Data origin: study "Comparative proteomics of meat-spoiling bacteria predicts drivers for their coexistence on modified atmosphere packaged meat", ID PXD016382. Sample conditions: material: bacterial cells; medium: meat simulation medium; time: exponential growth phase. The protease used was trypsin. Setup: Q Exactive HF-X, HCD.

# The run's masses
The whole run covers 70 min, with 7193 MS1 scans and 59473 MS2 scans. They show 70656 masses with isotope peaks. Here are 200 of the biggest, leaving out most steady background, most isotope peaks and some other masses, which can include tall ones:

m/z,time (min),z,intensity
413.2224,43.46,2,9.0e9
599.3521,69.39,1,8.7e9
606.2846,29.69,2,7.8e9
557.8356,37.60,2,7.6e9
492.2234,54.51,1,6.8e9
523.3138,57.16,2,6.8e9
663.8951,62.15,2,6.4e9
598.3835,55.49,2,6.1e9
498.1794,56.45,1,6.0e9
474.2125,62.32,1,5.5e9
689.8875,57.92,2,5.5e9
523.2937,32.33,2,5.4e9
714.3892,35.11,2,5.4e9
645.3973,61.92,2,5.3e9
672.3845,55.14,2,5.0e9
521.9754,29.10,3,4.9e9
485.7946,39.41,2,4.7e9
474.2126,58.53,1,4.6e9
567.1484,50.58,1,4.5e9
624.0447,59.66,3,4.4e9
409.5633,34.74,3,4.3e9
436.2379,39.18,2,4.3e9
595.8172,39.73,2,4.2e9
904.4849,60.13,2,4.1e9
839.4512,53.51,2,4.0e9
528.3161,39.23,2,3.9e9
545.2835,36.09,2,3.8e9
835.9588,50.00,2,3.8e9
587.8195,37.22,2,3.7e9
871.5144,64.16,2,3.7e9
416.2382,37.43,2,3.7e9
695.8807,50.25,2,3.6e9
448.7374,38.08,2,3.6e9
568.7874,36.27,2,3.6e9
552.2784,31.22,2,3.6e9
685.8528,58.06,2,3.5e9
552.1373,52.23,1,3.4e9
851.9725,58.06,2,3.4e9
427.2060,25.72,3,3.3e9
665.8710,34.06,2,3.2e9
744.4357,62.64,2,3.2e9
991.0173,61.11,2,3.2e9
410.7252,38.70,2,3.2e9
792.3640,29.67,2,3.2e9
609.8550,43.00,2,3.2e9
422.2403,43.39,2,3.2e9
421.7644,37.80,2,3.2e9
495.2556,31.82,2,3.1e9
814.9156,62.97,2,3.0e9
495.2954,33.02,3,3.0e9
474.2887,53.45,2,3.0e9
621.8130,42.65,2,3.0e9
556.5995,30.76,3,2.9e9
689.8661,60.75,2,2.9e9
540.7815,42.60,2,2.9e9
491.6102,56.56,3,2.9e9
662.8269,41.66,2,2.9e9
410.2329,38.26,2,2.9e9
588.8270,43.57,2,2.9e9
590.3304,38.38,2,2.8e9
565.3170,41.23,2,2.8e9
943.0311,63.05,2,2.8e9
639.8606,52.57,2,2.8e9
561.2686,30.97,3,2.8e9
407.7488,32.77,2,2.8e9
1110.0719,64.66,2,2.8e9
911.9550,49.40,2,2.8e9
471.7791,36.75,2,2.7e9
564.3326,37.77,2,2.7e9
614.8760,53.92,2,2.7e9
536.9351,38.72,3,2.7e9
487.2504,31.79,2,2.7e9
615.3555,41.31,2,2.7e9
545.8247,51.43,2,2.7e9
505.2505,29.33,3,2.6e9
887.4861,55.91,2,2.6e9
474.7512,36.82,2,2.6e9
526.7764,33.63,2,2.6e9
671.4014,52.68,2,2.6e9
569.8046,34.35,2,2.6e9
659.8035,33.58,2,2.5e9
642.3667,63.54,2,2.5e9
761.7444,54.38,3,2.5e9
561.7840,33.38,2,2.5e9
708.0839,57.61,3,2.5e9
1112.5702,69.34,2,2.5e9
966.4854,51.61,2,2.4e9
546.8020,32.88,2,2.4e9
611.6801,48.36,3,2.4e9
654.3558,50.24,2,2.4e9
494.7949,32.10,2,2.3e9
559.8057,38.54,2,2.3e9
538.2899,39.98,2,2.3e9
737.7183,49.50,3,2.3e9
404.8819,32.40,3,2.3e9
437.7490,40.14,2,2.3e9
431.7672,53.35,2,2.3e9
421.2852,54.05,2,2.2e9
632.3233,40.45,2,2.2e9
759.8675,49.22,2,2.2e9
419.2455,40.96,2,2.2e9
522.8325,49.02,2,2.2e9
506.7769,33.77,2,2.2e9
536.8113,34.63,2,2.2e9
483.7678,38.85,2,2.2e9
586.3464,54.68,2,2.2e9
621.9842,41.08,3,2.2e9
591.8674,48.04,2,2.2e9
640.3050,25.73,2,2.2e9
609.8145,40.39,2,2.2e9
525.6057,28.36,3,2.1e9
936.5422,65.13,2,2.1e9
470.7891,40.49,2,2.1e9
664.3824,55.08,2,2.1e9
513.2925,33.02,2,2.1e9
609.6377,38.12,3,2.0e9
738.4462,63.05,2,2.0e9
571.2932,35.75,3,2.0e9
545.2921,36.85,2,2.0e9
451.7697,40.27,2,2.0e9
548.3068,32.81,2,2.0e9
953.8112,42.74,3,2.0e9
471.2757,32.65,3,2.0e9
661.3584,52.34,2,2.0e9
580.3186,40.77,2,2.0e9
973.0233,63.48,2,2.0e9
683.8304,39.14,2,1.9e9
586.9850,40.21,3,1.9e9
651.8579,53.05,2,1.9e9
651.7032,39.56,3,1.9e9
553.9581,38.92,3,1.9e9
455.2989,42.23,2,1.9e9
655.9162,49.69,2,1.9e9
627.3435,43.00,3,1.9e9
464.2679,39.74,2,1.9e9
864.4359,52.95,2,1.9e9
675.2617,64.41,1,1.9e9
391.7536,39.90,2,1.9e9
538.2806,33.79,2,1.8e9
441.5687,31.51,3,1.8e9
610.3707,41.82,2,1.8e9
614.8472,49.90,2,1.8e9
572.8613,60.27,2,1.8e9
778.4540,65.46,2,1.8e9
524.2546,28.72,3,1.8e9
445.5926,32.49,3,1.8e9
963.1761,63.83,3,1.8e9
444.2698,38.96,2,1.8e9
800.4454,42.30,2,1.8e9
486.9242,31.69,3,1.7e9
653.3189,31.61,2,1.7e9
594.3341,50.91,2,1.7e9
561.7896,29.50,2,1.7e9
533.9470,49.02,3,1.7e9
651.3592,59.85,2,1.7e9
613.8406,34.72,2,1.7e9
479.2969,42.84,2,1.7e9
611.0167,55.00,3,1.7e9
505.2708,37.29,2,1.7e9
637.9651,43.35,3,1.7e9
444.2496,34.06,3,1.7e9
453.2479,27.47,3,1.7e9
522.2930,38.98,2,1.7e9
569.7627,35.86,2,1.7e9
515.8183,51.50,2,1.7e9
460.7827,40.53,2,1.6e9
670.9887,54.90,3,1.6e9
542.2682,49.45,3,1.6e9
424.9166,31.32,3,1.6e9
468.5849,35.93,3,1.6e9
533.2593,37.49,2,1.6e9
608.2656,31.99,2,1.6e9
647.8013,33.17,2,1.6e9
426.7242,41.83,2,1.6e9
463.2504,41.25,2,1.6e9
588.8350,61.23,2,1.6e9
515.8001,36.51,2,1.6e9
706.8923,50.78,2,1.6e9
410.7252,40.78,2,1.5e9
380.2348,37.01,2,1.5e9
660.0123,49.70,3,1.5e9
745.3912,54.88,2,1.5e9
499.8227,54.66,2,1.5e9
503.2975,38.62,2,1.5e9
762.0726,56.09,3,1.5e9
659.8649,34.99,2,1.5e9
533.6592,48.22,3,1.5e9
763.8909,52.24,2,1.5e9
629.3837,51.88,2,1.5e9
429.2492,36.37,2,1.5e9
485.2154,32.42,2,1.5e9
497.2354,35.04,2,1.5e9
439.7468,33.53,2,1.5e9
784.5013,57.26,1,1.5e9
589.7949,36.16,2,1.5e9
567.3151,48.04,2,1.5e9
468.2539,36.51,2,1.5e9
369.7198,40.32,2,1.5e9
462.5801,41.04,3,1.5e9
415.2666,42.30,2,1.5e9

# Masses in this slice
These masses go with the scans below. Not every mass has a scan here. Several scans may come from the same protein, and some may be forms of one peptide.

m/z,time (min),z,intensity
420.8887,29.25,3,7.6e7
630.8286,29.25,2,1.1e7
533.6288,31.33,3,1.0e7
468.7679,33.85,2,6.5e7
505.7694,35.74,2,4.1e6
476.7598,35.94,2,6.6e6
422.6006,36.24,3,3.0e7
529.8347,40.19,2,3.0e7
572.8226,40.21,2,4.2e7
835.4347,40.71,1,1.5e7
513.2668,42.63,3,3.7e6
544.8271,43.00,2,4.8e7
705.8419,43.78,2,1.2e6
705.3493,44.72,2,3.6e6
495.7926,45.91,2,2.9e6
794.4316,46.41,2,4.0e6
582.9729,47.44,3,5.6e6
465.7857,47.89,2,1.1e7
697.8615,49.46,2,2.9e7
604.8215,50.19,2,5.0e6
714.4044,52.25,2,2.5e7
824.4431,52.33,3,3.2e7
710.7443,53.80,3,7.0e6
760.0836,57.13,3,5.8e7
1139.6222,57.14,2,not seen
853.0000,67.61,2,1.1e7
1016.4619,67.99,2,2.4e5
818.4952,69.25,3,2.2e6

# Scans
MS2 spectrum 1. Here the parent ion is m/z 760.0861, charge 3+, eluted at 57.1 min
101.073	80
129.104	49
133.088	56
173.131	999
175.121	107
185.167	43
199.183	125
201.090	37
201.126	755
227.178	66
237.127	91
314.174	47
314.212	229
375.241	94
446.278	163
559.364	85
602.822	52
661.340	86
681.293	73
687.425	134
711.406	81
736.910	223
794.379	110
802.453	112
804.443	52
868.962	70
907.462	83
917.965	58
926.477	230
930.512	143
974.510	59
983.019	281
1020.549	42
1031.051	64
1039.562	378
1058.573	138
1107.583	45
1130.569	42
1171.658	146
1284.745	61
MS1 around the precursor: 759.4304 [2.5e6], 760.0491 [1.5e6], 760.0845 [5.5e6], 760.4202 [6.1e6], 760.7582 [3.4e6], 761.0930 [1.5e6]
Labelled peaks:
175.121 → y1
375.241 → y3
446.278 → y4
559.364 → y5
687.425 → y6
802.453 → y7
930.512 → y8
1058.573 → y9
1171.658 → y10
1284.745 → y11
711.406 → y12 2+
804.443 → y14 2+
868.962 → y15 2+
926.477 → y16 2+
983.019 → y17 2+
1039.562 → y18 2+
201.126 → b2
314.212 → b3
1107.583 → b10
917.965 → y16-NH3 2+
974.510 → y17-NH3 2+
1031.051 → y18-NH3 2+
173.131 → a2
199.183 → int(IL-CO)
201.090 → int(EA)
227.178 → int(IL)
101.073 → immonium Q
Suggested sequence: TVILDEADHLLQQDQLATVR (0.99)
Protein: RNA helicase (CKN69_01810, A0A2R7ZYS2)

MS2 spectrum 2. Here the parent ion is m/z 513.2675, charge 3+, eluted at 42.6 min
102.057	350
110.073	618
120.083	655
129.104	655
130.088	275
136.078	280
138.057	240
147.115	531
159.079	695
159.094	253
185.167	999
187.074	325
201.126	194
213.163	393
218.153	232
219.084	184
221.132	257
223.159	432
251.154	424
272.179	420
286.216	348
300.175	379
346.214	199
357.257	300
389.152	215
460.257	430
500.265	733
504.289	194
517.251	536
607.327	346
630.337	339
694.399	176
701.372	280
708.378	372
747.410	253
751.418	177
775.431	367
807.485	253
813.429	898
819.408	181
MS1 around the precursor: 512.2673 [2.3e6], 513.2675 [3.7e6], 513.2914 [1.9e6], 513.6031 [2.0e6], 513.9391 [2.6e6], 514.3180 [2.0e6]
Labelled peaks:
147.115 → y1
218.153 → y2
346.214 → y4
460.257 → y5
607.327 → y6
708.378 → y7
517.251 → b4
630.337 → b5
701.372 → b6
129.104 → y1-H2O
130.088 → y1-NH3
201.126 → y2-NH3
819.408 → y8-H2O
389.152 → int(LC(+57.02)D)
102.057 → immonium E
120.083 → immonium F
Suggested sequence: KLC(+57.02)DLAETFNGAAK (0.99)
Protein: phosphomevalonate kinase (CKN69_06750, A0A4R9CIV8)

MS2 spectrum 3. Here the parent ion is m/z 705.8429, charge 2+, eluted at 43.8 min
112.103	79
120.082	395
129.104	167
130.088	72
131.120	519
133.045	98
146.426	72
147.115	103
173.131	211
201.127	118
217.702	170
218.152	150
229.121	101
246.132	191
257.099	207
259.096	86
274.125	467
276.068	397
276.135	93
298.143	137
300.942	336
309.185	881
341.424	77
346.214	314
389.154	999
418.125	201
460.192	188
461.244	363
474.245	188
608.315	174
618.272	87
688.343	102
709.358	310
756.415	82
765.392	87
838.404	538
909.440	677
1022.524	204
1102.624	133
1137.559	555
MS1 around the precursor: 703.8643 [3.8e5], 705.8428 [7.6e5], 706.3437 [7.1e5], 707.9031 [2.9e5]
Against scan 2, the neutral mass is about 127.11 Da lighter. Shared peaks include scan 2's y1, y2 and y4.
Labelled peaks:
147.115 → y1
218.152 → y2
346.214 → y4
461.244 → y5
608.315 → y6
709.358 → y7
838.404 → y8
909.440 → y9
1022.524 → y10
1137.559 → y11
274.125 → b2
389.154 → b3
129.104 → y1-H2O
130.088 → y1-NH3
201.127 → y2-NH3
246.132 → a2
229.121 → int(DL)
276.068 → int(C(+57.02)D)
460.192 → int(C(+57.02)DLA)
120.082 → immonium F
133.045 → immonium C(cam)
Suggested sequence: LC(+57.02)DLAETFN(+0.98)GAAK (0.99)
Protein: phosphomevalonate kinase (CKN69_06750, A0A4R9CIV8)

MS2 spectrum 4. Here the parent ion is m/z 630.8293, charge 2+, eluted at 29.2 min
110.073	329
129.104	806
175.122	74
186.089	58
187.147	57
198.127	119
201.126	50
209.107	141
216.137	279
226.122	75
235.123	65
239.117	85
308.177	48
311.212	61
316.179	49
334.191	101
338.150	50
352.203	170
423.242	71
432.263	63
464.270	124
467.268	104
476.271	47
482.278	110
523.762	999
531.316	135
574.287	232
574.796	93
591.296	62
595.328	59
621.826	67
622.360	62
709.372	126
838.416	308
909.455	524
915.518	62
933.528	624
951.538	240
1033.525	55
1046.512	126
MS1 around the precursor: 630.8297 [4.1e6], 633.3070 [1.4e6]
Labelled peaks:
175.122 → y1
432.263 → y4
595.328 → y5
709.372 → y6
838.416 → y7
909.455 → y8
1046.512 → y9
523.762 → y9 2+
574.287 → y10 2+
352.203 → b3
423.242 → b4
334.191 → b3-H2O
187.147 → a2
621.826 → precursor-H2O 2+
201.126 → int(SI)
209.107 → int(HA)
239.117 → int(TH)
338.150 → int(HAE)
110.073 → immonium H
Suggested sequence: LTHAENYGSIR (0.99)
Protein: phosphomevalonate kinase (CKN69_06750, A0A4R9CIV8)

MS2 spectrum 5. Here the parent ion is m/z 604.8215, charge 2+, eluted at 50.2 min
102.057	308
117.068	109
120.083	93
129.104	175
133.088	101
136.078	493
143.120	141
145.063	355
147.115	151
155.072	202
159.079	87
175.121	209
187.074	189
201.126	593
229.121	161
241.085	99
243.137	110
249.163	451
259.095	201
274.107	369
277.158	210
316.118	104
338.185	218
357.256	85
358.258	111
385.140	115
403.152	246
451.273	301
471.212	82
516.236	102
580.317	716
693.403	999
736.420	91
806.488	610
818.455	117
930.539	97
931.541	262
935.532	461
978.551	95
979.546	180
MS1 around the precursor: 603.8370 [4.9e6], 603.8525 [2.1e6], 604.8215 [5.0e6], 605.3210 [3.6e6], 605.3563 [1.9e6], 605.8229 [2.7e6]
Labelled peaks:
175.121 → y1
338.185 → y2
451.273 → y3
580.317 → y4
693.403 → y5
806.488 → y6
935.532 → y7
145.063 → b2
274.107 → b3
403.152 → b4
516.236 → b5
385.140 → b4-H2O
117.068 → a2
159.079 → int(GE-CO)
187.074 → int(GE)
241.085 → int(EE-H2O)
243.137 → int(EL)
249.163 → int(IY-CO)
259.095 → int(EE)
277.158 → int(IY)
316.118 → int(GEE)
102.057 → immonium E
136.078 → immonium Y
Suggested sequence: SGEELLEIYR (0.99)
Protein: DNA-binding response regulator (CKN69_08390, A0A7Z8CZT6)

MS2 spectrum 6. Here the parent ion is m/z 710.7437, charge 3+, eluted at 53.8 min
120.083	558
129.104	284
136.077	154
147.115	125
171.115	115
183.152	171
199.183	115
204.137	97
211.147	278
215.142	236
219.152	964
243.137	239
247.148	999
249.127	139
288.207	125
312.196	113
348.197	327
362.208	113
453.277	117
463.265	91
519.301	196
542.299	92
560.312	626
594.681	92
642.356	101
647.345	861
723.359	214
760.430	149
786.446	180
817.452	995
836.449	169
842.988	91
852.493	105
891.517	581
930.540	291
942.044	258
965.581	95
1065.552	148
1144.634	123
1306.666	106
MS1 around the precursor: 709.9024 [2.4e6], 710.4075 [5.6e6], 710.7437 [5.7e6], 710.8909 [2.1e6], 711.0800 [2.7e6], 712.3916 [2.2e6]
Labelled peaks:
147.115 → y1
204.137 → y2
362.208 → y4
560.312 → y6
647.345 → y7
760.430 → y8
817.452 → y9
930.540 → y10
1144.634 → y12
786.446 → y16 2+
842.988 → y17 2+
891.517 → y18 2+
594.681 → y18 3+
942.044 → y19 2+
247.148 → b2
348.197 → b3
129.104 → y1-H2O
542.299 → y6-H2O
219.152 → a2
171.115 → int(IG)
183.152 → int(PL-CO)
211.147 → int(PL)
215.142 → int(IE-CO)
243.137 → int(IE)
249.127 → int(FT)
312.196 → int(TPL)
453.277 → int(PLIE)
120.083 → immonium F
Suggested sequence: VFTPLIEGKDVIGISPTGTGK picked at isotope +1 (0.99)
Protein: RNA helicase (CKN69_01810, A0A2R7ZYS2)

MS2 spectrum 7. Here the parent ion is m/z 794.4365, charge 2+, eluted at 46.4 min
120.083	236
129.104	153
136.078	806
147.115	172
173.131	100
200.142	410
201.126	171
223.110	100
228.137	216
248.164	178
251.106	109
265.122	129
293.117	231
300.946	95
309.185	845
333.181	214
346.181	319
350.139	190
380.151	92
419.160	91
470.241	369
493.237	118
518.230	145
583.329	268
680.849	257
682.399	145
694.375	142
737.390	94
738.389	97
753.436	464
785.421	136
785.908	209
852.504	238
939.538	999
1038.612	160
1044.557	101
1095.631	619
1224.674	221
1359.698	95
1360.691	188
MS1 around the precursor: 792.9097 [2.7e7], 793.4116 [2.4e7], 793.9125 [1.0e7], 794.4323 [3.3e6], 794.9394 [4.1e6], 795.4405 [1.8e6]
Labelled peaks:
147.115 → y1
333.181 → y3
470.241 → y4
583.329 → y5
682.399 → y6
753.436 → y7
852.504 → y8
939.538 → y9
1038.612 → y10
1095.631 → y11
1224.674 → y12
694.375 → y13 2+
201.126 → b2
493.237 → b4
129.104 → y1-H2O
346.181 → b3-H2O
173.131 → a2
785.421 → precursor-H2O 2+
223.110 → int(SY-CO)
251.106 → int(SY)
265.122 → int(YE-CO)
293.117 → int(YE)
350.139 → int(YEG)
380.151 → int(SYE)
136.078 → immonium Y
Suggested sequence: LSYEGVSVAVLHGEK (0.99)
Protein: RNA helicase (CKN69_01810, A0A2R7ZYS2)

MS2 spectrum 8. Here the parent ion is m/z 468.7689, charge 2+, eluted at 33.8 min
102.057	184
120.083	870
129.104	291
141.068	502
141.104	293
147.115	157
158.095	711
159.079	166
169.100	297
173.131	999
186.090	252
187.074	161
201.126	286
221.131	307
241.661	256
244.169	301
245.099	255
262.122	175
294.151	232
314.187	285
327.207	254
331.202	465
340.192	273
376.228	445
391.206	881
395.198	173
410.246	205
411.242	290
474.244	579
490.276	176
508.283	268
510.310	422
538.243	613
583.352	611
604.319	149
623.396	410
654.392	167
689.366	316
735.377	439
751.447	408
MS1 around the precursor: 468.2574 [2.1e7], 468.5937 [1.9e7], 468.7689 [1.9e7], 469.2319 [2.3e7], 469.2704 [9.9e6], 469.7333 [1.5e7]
Labelled peaks:
147.115 → y1
244.169 → y2
583.352 → y5
654.392 → y6
751.447 → y7
376.228 → y7 2+
186.090 → b2
129.104 → y1-H2O
158.095 → a2
340.192 → int(PEI)
395.198 → int(PAPE)
508.283 → int(PAPEI)
102.057 → immonium E
Suggested sequence: NAPAPEIPK (0.99)
Protein: RNA helicase (CKN69_01810, A0A2R7ZYS2)
Looks chimeric with: KANPVILEPM(+15.99)M(+15.99)K, charge 3, m/z 468.26; its peaks: y2 294.151, b3 314.187, b4 411.242, b5 510.310, y4 538.243, b6 623.396

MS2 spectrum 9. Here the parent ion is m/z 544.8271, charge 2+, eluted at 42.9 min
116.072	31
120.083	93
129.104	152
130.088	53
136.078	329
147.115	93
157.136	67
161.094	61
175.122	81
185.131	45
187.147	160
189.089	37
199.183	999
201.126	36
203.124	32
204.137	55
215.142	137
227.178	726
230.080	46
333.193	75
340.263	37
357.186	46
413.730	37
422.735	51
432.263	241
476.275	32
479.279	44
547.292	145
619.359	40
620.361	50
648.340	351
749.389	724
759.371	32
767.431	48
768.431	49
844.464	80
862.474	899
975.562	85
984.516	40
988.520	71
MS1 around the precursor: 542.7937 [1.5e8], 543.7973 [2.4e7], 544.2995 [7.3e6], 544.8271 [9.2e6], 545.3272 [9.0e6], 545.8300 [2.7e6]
Labelled peaks:
175.122 → y1
333.193 → y3
432.263 → y4
547.292 → y5
648.340 → y6
749.389 → y7
862.474 → y8
975.562 → y9
227.178 → b2
340.263 → b3
844.464 → y8-H2O
422.735 → y8-H2O 2+
479.279 → y9-H2O 2+
199.183 → a2
187.147 → int(LT-CO)
215.142 → int(LT)
Suggested sequence: LLLTTDVASR (0.99)
Protein: RNA helicase (CKN69_01810, A0A2R7ZYS2)

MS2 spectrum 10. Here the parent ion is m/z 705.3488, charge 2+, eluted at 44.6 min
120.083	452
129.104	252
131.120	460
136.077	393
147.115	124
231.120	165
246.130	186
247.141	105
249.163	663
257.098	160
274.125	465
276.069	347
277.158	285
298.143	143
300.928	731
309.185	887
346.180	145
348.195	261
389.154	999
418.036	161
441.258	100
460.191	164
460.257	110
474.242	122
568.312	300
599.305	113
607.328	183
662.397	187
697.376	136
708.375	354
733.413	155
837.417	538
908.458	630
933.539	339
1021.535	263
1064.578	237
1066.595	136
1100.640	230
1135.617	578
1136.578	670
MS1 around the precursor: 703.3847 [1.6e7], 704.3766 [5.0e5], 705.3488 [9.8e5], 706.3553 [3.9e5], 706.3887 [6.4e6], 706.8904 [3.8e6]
Against scan 3, the neutral mass is about 0.99 Da lighter. Recurring here: that scan's b2, b3 and y1. Shifted by that mass: that scan's y5 to 460.257, y6 to 607.328, y7 to 708.375, y8 to 837.417, y9 to 908.458.
Labelled peaks:
147.115 → y1
460.257 → y5
607.328 → y6
708.375 → y7
837.417 → y8
908.458 → y9
1021.535 → y10
1136.578 → y11
274.125 → b2
389.154 → b3
129.104 → y1-H2O
346.180 → y7-NH3 2+
246.130 → a2
460.191 → int(C(+57.02)DLA)
120.083 → immonium F
Suggested sequence: LC(+57.02)DLAETFNGAAK (0.99)
Protein: phosphomevalonate kinase (CKN69_06750, A0A4R9CIV8)

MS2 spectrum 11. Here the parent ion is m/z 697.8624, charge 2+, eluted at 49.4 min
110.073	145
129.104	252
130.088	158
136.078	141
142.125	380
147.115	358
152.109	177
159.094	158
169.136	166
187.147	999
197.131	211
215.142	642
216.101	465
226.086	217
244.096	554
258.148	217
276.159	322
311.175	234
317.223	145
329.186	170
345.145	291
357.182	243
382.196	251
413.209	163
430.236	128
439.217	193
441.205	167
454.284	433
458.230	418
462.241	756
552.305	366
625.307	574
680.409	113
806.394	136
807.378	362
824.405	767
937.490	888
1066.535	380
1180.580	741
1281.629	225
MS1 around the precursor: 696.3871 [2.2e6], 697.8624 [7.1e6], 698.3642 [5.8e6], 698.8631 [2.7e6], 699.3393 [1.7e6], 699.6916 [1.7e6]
Labelled peaks:
147.115 → y1
276.159 → y2
462.241 → y3
625.307 → y4
824.405 → y6
937.490 → y7
1066.535 → y8
1180.580 → y9
1281.629 → y10
215.142 → b2
329.186 → b3
458.230 → b4
129.104 → y1-H2O
130.088 → y1-NH3
258.148 → y2-H2O
806.394 → y6-H2O
807.378 → y6-NH3
197.131 → b2-H2O
311.175 → b3-H2O
441.205 → b4-NH3
187.147 → a2
430.236 → a4
216.101 → int(TN)
226.086 → int(NE-H2O)
244.096 → int(NE)
345.145 → int(TNE)
357.182 → int(NEL)
136.078 → immonium Y
159.094 → immonium W
Suggested sequence: LTNELQAYWEK (0.99)
Protein: RNA helicase (CKN69_01810, A0A2R7ZYS2)

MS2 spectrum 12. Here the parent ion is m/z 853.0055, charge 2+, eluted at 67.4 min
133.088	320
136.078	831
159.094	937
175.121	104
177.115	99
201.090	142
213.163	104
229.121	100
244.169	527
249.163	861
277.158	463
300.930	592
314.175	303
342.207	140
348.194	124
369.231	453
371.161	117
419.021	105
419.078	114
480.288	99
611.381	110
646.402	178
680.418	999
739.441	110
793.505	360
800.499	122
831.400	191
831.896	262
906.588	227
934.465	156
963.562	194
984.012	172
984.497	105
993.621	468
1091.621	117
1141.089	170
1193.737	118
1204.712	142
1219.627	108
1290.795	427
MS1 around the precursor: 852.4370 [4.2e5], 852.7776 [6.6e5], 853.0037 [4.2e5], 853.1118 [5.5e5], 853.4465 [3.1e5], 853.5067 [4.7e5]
Labelled peaks:
175.121 → y1
369.231 → y3
680.418 → y6
793.505 → y7
906.588 → y8
993.621 → y9
1193.737 → y11
1290.795 → y12
229.121 → b2
611.381 → int(PSLSIL)
159.094 → immonium W
Suggested sequence: LDWPSLSILPLTPPR (0.90)
Protein: phosphomevalonate kinase (CKN69_06750, A0A4R9CIV8)

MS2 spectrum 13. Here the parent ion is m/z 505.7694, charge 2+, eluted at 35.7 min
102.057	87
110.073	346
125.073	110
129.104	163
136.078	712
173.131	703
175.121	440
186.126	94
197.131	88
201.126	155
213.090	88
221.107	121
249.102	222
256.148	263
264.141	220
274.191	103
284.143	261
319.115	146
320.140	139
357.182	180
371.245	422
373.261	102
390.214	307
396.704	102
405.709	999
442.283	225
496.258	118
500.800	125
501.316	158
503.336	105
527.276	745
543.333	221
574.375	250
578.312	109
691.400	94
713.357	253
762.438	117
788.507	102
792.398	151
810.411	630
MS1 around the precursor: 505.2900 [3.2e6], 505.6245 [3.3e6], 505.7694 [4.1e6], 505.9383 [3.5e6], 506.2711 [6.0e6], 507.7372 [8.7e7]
Labelled peaks:
175.121 → y1
578.312 → y4
691.400 → y5
762.438 → y6
249.102 → b2
320.140 → b3
221.107 → a2
110.073 → immonium H
Suggested sequence: (-17.03)-QHALQQFR (0.99)
Protein: RNA helicase (CKN69_01810, A0A2R7ZYS2)
Looks chimeric with: EIIHSTEYTAPVR, charge 3, m/z 505.94; its peaks: y2 274.191, y3 371.245, y4 442.283, y5 543.333, b7 810.411

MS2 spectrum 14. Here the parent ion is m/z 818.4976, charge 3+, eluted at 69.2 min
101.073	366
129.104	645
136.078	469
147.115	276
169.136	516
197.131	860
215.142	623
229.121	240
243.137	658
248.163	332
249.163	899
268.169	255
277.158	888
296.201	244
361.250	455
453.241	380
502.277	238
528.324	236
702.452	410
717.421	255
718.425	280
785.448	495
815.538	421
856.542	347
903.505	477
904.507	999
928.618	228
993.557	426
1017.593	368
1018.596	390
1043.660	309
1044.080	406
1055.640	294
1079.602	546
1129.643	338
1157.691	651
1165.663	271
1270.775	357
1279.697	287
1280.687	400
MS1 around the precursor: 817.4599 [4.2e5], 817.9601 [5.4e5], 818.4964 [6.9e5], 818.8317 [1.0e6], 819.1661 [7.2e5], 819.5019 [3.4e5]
Labelled peaks:
147.115 → y1
248.163 → y2
361.250 → y3
702.452 → y6
815.538 → y7
928.618 → y8
1043.660 → y9
1157.691 → y10
1270.775 → y11
277.158 → b2
856.542 → b7
1055.640 → b9
528.324 → b9 2+
129.104 → y1-H2O
249.163 → a2
101.073 → immonium Q
136.078 → immonium Y
Suggested sequence: YLLKPIQQAQLNDLLN(+0.98)LIITK (0.95)
Protein: DNA-binding response regulator (CKN69_08390, A0A7Z8CZT6)

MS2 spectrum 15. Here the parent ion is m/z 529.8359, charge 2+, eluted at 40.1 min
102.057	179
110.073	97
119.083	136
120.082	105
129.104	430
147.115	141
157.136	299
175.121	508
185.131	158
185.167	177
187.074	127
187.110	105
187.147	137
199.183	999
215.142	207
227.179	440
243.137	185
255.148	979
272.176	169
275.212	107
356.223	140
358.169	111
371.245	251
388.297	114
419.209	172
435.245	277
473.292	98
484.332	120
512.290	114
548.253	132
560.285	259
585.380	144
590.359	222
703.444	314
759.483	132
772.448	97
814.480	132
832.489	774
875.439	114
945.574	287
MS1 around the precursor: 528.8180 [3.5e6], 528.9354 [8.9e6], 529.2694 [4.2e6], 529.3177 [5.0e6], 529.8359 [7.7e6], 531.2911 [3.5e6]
Labelled peaks:
147.115 → y1
275.212 → y2
388.297 → y3
590.359 → y5
703.444 → y6
832.489 → y7
945.574 → y8
473.292 → y8 2+
227.179 → b2
356.223 → b3
129.104 → y1-H2O
814.480 → y7-H2O
199.183 → a2
102.057 → immonium E
Suggested sequence: ILEISDLKK (0.99)
Protein: RNA helicase (CKN69_01810, A0A2R7ZYS2)

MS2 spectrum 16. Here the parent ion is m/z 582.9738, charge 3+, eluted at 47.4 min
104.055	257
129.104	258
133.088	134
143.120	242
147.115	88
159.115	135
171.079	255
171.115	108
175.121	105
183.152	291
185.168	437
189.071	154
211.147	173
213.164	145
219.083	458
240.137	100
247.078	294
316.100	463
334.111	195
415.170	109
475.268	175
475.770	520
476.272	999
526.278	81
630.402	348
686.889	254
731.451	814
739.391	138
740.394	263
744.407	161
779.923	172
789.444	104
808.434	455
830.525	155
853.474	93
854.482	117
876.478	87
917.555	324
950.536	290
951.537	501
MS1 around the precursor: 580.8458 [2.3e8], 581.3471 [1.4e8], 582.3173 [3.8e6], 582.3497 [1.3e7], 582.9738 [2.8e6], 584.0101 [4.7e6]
Labelled peaks:
175.121 → y1
686.889 → y12 2+
744.407 → y13 2+
779.923 → y14 2+
808.434 → y15 2+
189.071 → b2
104.055 → immonium M
Suggested sequence: MGADGTVLTLVNDRER (0.90)
Protein: RNA helicase (CKN69_01810, A0A2R7ZYS2)
Looks chimeric with: DMSVTGTAILR, charge 2, m/z 582.32; its peaks: b2 247.078, b3 334.111, y6 630.402, y7 731.451, y8 830.525, y9 917.555

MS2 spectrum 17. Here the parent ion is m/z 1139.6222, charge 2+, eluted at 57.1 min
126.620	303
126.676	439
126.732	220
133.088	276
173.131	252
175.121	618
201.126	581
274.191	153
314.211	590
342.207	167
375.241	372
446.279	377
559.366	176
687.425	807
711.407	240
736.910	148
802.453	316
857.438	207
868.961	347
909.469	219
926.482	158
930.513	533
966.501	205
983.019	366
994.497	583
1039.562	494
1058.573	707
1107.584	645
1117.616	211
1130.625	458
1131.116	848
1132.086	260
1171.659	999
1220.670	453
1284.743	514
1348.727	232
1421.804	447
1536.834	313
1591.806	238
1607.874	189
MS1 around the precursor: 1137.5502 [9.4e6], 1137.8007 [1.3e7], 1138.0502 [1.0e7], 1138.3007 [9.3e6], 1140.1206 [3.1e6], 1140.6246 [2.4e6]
Same neutral mass as scan 1, in a different charge state and at about the same time. Recurring here: that scan's y9, y10, y11, y12 2+, y15 2+, y16 2+, y17 2+ and y18 2+.
Labelled peaks:
175.121 → y1
274.191 → y2
375.241 → y3
446.279 → y4
559.366 → y5
687.425 → y6
802.453 → y7
930.513 → y8
1058.573 → y9
1171.659 → y10
1284.743 → y11
1421.804 → y12
711.407 → y12 2+
1536.834 → y13
1607.874 → y14
868.961 → y15 2+
926.482 → y16 2+
983.019 → y17 2+
1039.562 → y18 2+
201.126 → b2
314.211 → b3
857.438 → b8
994.497 → b9
1107.584 → b10
1220.670 → b11
1348.727 → b12
1591.806 → b14
173.131 → a2
966.501 → a9
1130.625 → precursor-H2O 2+
1131.116 → precursor-NH3 2+
342.207 → int(ILD)
Suggested sequence: TVILDEADHLLQQDQLATVR (0.99)
Protein: RNA helicase (CKN69_01810, A0A2R7ZYS2)

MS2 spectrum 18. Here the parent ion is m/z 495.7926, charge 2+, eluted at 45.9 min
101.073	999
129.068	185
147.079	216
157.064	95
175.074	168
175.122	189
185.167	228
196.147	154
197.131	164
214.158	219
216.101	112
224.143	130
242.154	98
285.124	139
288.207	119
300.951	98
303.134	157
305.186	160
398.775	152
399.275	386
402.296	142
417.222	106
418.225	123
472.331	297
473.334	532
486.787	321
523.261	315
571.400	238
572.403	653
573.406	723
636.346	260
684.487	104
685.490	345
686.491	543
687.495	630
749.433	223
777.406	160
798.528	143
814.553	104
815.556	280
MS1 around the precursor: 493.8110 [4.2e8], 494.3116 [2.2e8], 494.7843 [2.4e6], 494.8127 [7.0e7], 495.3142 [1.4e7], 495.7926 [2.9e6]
Labelled peaks:
305.186 → y3
523.261 → y5
636.346 → y6
749.433 → y7
242.154 → b2
224.143 → b2-H2O
101.073 → a1
214.158 → a2
486.787 → precursor-H2O 2+
Suggested sequence: QLLLSMSAK (0.99)
Protein: phosphomevalonate kinase (CKN69_06750, A0A4R9CIV8)

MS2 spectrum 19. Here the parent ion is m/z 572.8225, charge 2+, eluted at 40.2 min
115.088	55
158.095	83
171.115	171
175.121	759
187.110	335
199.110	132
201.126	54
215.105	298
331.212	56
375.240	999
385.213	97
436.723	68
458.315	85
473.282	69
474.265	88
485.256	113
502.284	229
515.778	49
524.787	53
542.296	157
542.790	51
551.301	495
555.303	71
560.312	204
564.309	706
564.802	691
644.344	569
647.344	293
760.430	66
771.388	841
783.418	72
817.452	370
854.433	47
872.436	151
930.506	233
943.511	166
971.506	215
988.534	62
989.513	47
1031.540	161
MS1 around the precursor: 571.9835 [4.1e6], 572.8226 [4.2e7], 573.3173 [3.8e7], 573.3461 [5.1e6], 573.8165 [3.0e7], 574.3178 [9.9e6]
Labelled peaks:
560.312 → y6
647.344 → y7
760.430 → y8
817.452 → y9
215.105 → b2
385.213 → b4
542.296 → y6-H2O
187.110 → a2
564.309 → precursor-NH3 2+
Suggested sequence: DVIGISPTGTGK (0.99)
Protein: RNA helicase (CKN69_01810, A0A2R7ZYS2)

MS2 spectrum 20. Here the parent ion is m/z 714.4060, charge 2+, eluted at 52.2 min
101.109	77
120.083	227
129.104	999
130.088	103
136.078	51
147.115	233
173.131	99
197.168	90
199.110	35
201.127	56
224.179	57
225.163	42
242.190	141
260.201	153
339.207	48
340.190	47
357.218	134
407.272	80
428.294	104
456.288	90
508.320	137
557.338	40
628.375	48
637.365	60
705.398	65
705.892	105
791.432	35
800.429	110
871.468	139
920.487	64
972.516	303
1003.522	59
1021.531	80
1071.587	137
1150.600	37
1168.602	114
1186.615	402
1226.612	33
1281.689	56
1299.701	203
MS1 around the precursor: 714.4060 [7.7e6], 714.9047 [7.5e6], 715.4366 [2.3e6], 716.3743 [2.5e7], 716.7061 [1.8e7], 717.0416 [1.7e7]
Labelled peaks:
147.115 → y1
260.201 → y2
407.272 → y3
508.320 → y4
637.365 → y5
800.429 → y6
871.468 → y7
972.516 → y8
1071.587 → y9
1186.615 → y10
1299.701 → y11
242.190 → b2
357.218 → b3
456.288 → b4
557.338 → b5
628.375 → b6
920.487 → b8
1021.531 → b9
1168.602 → b10
1281.689 → b11
129.104 → y1-H2O
130.088 → y1-NH3
224.179 → b2-H2O
225.163 → b2-NH3
339.207 → b3-H2O
340.190 → b3-NH3
1003.522 → b9-H2O
1150.600 → b10-H2O
101.109 → a1
428.294 → a4
705.398 → precursor-H2O 2+
705.892 → precursor-NH3 2+
173.131 → int(VT-CO)
201.127 → int(VT)
120.083 → immonium F
136.078 → immonium Y
Suggested sequence: KLDVTAYETFLK (0.99)
Protein: phosphomevalonate kinase (CKN69_06750, A0A4R9CIV8)

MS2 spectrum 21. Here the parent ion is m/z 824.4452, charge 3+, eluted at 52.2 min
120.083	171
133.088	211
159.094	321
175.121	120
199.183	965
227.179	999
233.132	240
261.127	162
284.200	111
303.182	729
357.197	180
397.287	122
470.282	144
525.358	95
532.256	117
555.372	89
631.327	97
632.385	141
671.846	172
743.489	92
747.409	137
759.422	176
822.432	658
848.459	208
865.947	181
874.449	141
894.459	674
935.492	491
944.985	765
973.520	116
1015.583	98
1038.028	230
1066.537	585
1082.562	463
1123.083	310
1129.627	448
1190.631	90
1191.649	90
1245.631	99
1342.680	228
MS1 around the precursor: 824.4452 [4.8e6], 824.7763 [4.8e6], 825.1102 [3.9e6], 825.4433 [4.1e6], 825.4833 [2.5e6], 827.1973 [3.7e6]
Labelled peaks:
175.121 → y1
303.182 → y2
532.256 → y4
631.327 → y5
759.422 → y6
874.449 → y7
973.520 → y8
822.432 → y15 2+
865.947 → y16 2+
894.459 → y17 2+
944.985 → y18 2+
1038.028 → y19 2+
1066.537 → y20 2+
1123.083 → y21 2+
227.179 → b2
397.287 → b4
199.183 → a2
284.200 → int(IIG)
357.197 → int(IGW)
470.282 → int(IIGW)
159.094 → immonium W
Suggested sequence: LIIGWTGSPASTSNLVDKVNDQR (0.99)
Protein: phosphomevalonate kinase (CKN69_06750, A0A4R9CIV8)

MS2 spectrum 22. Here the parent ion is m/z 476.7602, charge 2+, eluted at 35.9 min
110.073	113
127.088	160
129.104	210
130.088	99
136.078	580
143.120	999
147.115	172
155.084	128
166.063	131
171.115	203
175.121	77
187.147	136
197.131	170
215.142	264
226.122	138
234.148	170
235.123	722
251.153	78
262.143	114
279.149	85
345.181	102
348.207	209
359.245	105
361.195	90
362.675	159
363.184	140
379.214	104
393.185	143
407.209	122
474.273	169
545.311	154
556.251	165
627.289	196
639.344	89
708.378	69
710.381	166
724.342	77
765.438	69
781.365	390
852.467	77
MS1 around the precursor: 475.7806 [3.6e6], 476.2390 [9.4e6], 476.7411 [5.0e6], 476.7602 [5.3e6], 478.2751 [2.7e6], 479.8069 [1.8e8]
Labelled peaks:
147.115 → y1
234.148 → y2
639.344 → y5
710.381 → y6
129.104 → y1-H2O
130.088 → y1-NH3
345.181 → y3-H2O
215.142 → a2
136.078 → immonium Y
Suggested sequence: EIAYIESK (0.90)
Protein: DNA-binding response regulator (CKN69_08390, A0A7Z8CZT6)
Looks chimeric with: GIGPAYMDK, charge 2, m/z 476.24; its peaks: b2 171.115, y2 262.143, y3 393.185, y4 556.251, y5 627.289, y6 724.342, y7 781.365

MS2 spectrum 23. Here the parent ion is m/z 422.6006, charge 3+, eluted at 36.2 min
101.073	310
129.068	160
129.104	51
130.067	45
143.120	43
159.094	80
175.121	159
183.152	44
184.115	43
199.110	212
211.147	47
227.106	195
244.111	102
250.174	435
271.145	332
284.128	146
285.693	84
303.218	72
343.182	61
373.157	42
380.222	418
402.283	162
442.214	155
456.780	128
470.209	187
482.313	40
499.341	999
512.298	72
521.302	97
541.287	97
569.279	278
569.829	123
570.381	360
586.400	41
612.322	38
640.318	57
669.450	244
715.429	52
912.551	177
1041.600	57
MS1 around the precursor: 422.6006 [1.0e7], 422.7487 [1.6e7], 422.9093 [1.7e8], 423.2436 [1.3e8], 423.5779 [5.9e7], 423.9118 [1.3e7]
Labelled peaks:
175.121 → y1
303.218 → y2
715.429 → y7
Suggested sequence: VQPLIGGANIKR (0.90)
Protein: RNA helicase (CKN69_01810, A0A2R7ZYS2)

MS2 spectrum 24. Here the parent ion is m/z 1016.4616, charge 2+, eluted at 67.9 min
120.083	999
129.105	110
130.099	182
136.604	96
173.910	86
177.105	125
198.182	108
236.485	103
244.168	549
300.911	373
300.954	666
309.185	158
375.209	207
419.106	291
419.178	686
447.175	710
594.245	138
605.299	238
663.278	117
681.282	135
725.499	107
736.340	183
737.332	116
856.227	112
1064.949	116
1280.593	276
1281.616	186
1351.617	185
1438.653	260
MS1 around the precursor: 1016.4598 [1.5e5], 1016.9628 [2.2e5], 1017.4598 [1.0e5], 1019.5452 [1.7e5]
Labelled peaks:
244.168 → y2
375.209 → y3
605.299 → y5
736.340 → y6
1280.593 → y11
1351.617 → y12
1438.653 → y13
447.175 → b4
594.245 → b5
681.282 → b6
129.105 → y1-H2O
419.178 → a4
120.083 → immonium F
Suggested sequence: (-17.03)-QMGFFSATSNEIMTEMPK (0.90)
Protein: RNA helicase (CKN69_01810, A0A2R7ZYS2)

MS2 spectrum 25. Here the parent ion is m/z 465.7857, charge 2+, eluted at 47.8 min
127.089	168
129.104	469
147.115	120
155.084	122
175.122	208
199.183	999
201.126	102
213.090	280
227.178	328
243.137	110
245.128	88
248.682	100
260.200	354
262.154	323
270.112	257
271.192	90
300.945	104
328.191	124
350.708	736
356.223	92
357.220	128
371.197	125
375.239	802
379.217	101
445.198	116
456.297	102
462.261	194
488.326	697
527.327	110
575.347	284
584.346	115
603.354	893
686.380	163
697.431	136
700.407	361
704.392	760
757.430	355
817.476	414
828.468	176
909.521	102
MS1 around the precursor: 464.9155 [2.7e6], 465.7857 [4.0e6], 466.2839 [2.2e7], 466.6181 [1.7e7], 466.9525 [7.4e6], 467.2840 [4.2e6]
Compared with scan 15, the neutral mass is about 128.10 Da lighter. The peaks in common include that scan's b2, b3 and y1. Moved by the same mass: that scan's y3 to 260.200 (y2 here), y5 to 462.261 (y4 here), y6 to 575.347 (y5 here), y7 to 704.392 (y6 here), y8 to 817.476 (y7 here).
Labelled peaks:
147.115 → y1
260.200 → y2
462.261 → y4
575.347 → y5
704.392 → y6
817.476 → y7
227.178 → b2
356.223 → b3
129.104 → y1-H2O
357.220 → y3-H2O
686.380 → y6-H2O
199.183 → a2
445.198 → int(EISD)
Suggested sequence: ILEISDLK (0.99)
Protein: RNA helicase (CKN69_01810, A0A2R7ZYS2)

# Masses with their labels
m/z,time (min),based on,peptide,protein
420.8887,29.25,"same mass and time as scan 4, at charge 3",LTHAENYGSIR,phosphomevalonate kinase (A0A4R9CIV8)
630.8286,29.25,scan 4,LTHAENYGSIR,phosphomevalonate kinase (A0A4R9CIV8)
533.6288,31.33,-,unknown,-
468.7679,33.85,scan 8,NAPAPEIPK,RNA helicase (A0A2R7ZYS2)
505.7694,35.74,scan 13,(-17.03)-QHALQQFR,RNA helicase (A0A2R7ZYS2)
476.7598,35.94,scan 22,EIAYIESK,DNA-binding response regulator (A0A7Z8CZT6)
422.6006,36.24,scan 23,VQPLIGGANIKR,RNA helicase (A0A2R7ZYS2)
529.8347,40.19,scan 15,ILEISDLKK,RNA helicase (A0A2R7ZYS2)
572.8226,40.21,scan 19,DVIGISPTGTGK,RNA helicase (A0A2R7ZYS2)
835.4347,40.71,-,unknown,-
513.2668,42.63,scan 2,KLC(+57.02)DLAETFNGAAK,phosphomevalonate kinase (A0A4R9CIV8)
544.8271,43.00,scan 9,LLLTTDVASR,RNA helicase (A0A2R7ZYS2)
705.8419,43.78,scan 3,LC(+57.02)DLAETFN(+0.98)GAAK,phosphomevalonate kinase (A0A4R9CIV8)
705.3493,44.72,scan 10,LC(+57.02)DLAETFNGAAK,phosphomevalonate kinase (A0A4R9CIV8)
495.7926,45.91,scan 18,QLLLSMSAK,phosphomevalonate kinase (A0A4R9CIV8)
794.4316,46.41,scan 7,LSYEGVSVAVLHGEK,RNA helicase (A0A2R7ZYS2)
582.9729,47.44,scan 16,MGADGTVLTLVNDRER,RNA helicase (A0A2R7ZYS2)
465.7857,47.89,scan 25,ILEISDLK,RNA helicase (A0A2R7ZYS2)
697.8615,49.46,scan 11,LTNELQAYWEK,RNA helicase (A0A2R7ZYS2)
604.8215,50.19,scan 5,SGEELLEIYR,DNA-binding response regulator (A0A7Z8CZT6)
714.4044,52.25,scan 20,KLDVTAYETFLK,phosphomevalonate kinase (A0A4R9CIV8)
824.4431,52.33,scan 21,LIIGWTGSPASTSNLVDKVNDQR,phosphomevalonate kinase (A0A4R9CIV8)
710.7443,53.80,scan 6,VFTPLIEGKDVIGISPTGTGK picked at isotope +1,RNA helicase (A0A2R7ZYS2)
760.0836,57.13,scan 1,TVILDEADHLLQQDQLATVR,RNA helicase (A0A2R7ZYS2)
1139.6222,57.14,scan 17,TVILDEADHLLQQDQLATVR,RNA helicase (A0A2R7ZYS2)
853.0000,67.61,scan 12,LDWPSLSILPLTPPR,phosphomevalonate kinase (A0A4R9CIV8)
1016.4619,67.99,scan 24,(-17.03)-QMGFFSATSNEIMTEMPK,RNA helicase (A0A2R7ZYS2)
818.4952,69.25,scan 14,YLLKPIQQAQLNDLLN(+0.98)LIITK,DNA-binding response regulator (A0A7Z8CZT6)

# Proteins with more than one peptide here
- Scans 1, 6, 7, 8, 9, 11, 13, 15, 16, 17, 19, 23, 24 and 25: 13 peptides of RNA helicase (CKN69_01810, A0A2R7ZYS2). These scans cover residues 4-14, 27-47, 95-106, 125-133, 141-160, 171-188, 253-267, 273-280, 286-295, 327-342 and 395-403 of its 423 residues.
- Scans 2, 3, 4, 10, 12, 18, 20 and 21: 7 peptides of phosphomevalonate kinase (CKN69_06750, A0A4R9CIV8). These scans cover residues 38-48, 198-212, 216-250, 280-288 and 300-313 of its 362 residues.
- Scans 5, 14 and 22: 3 peptides of DNA-binding response regulator (CKN69_08390, A0A7Z8CZT6). These scans cover residues 38-47, 104-124 and 145-152 of its 242 residues.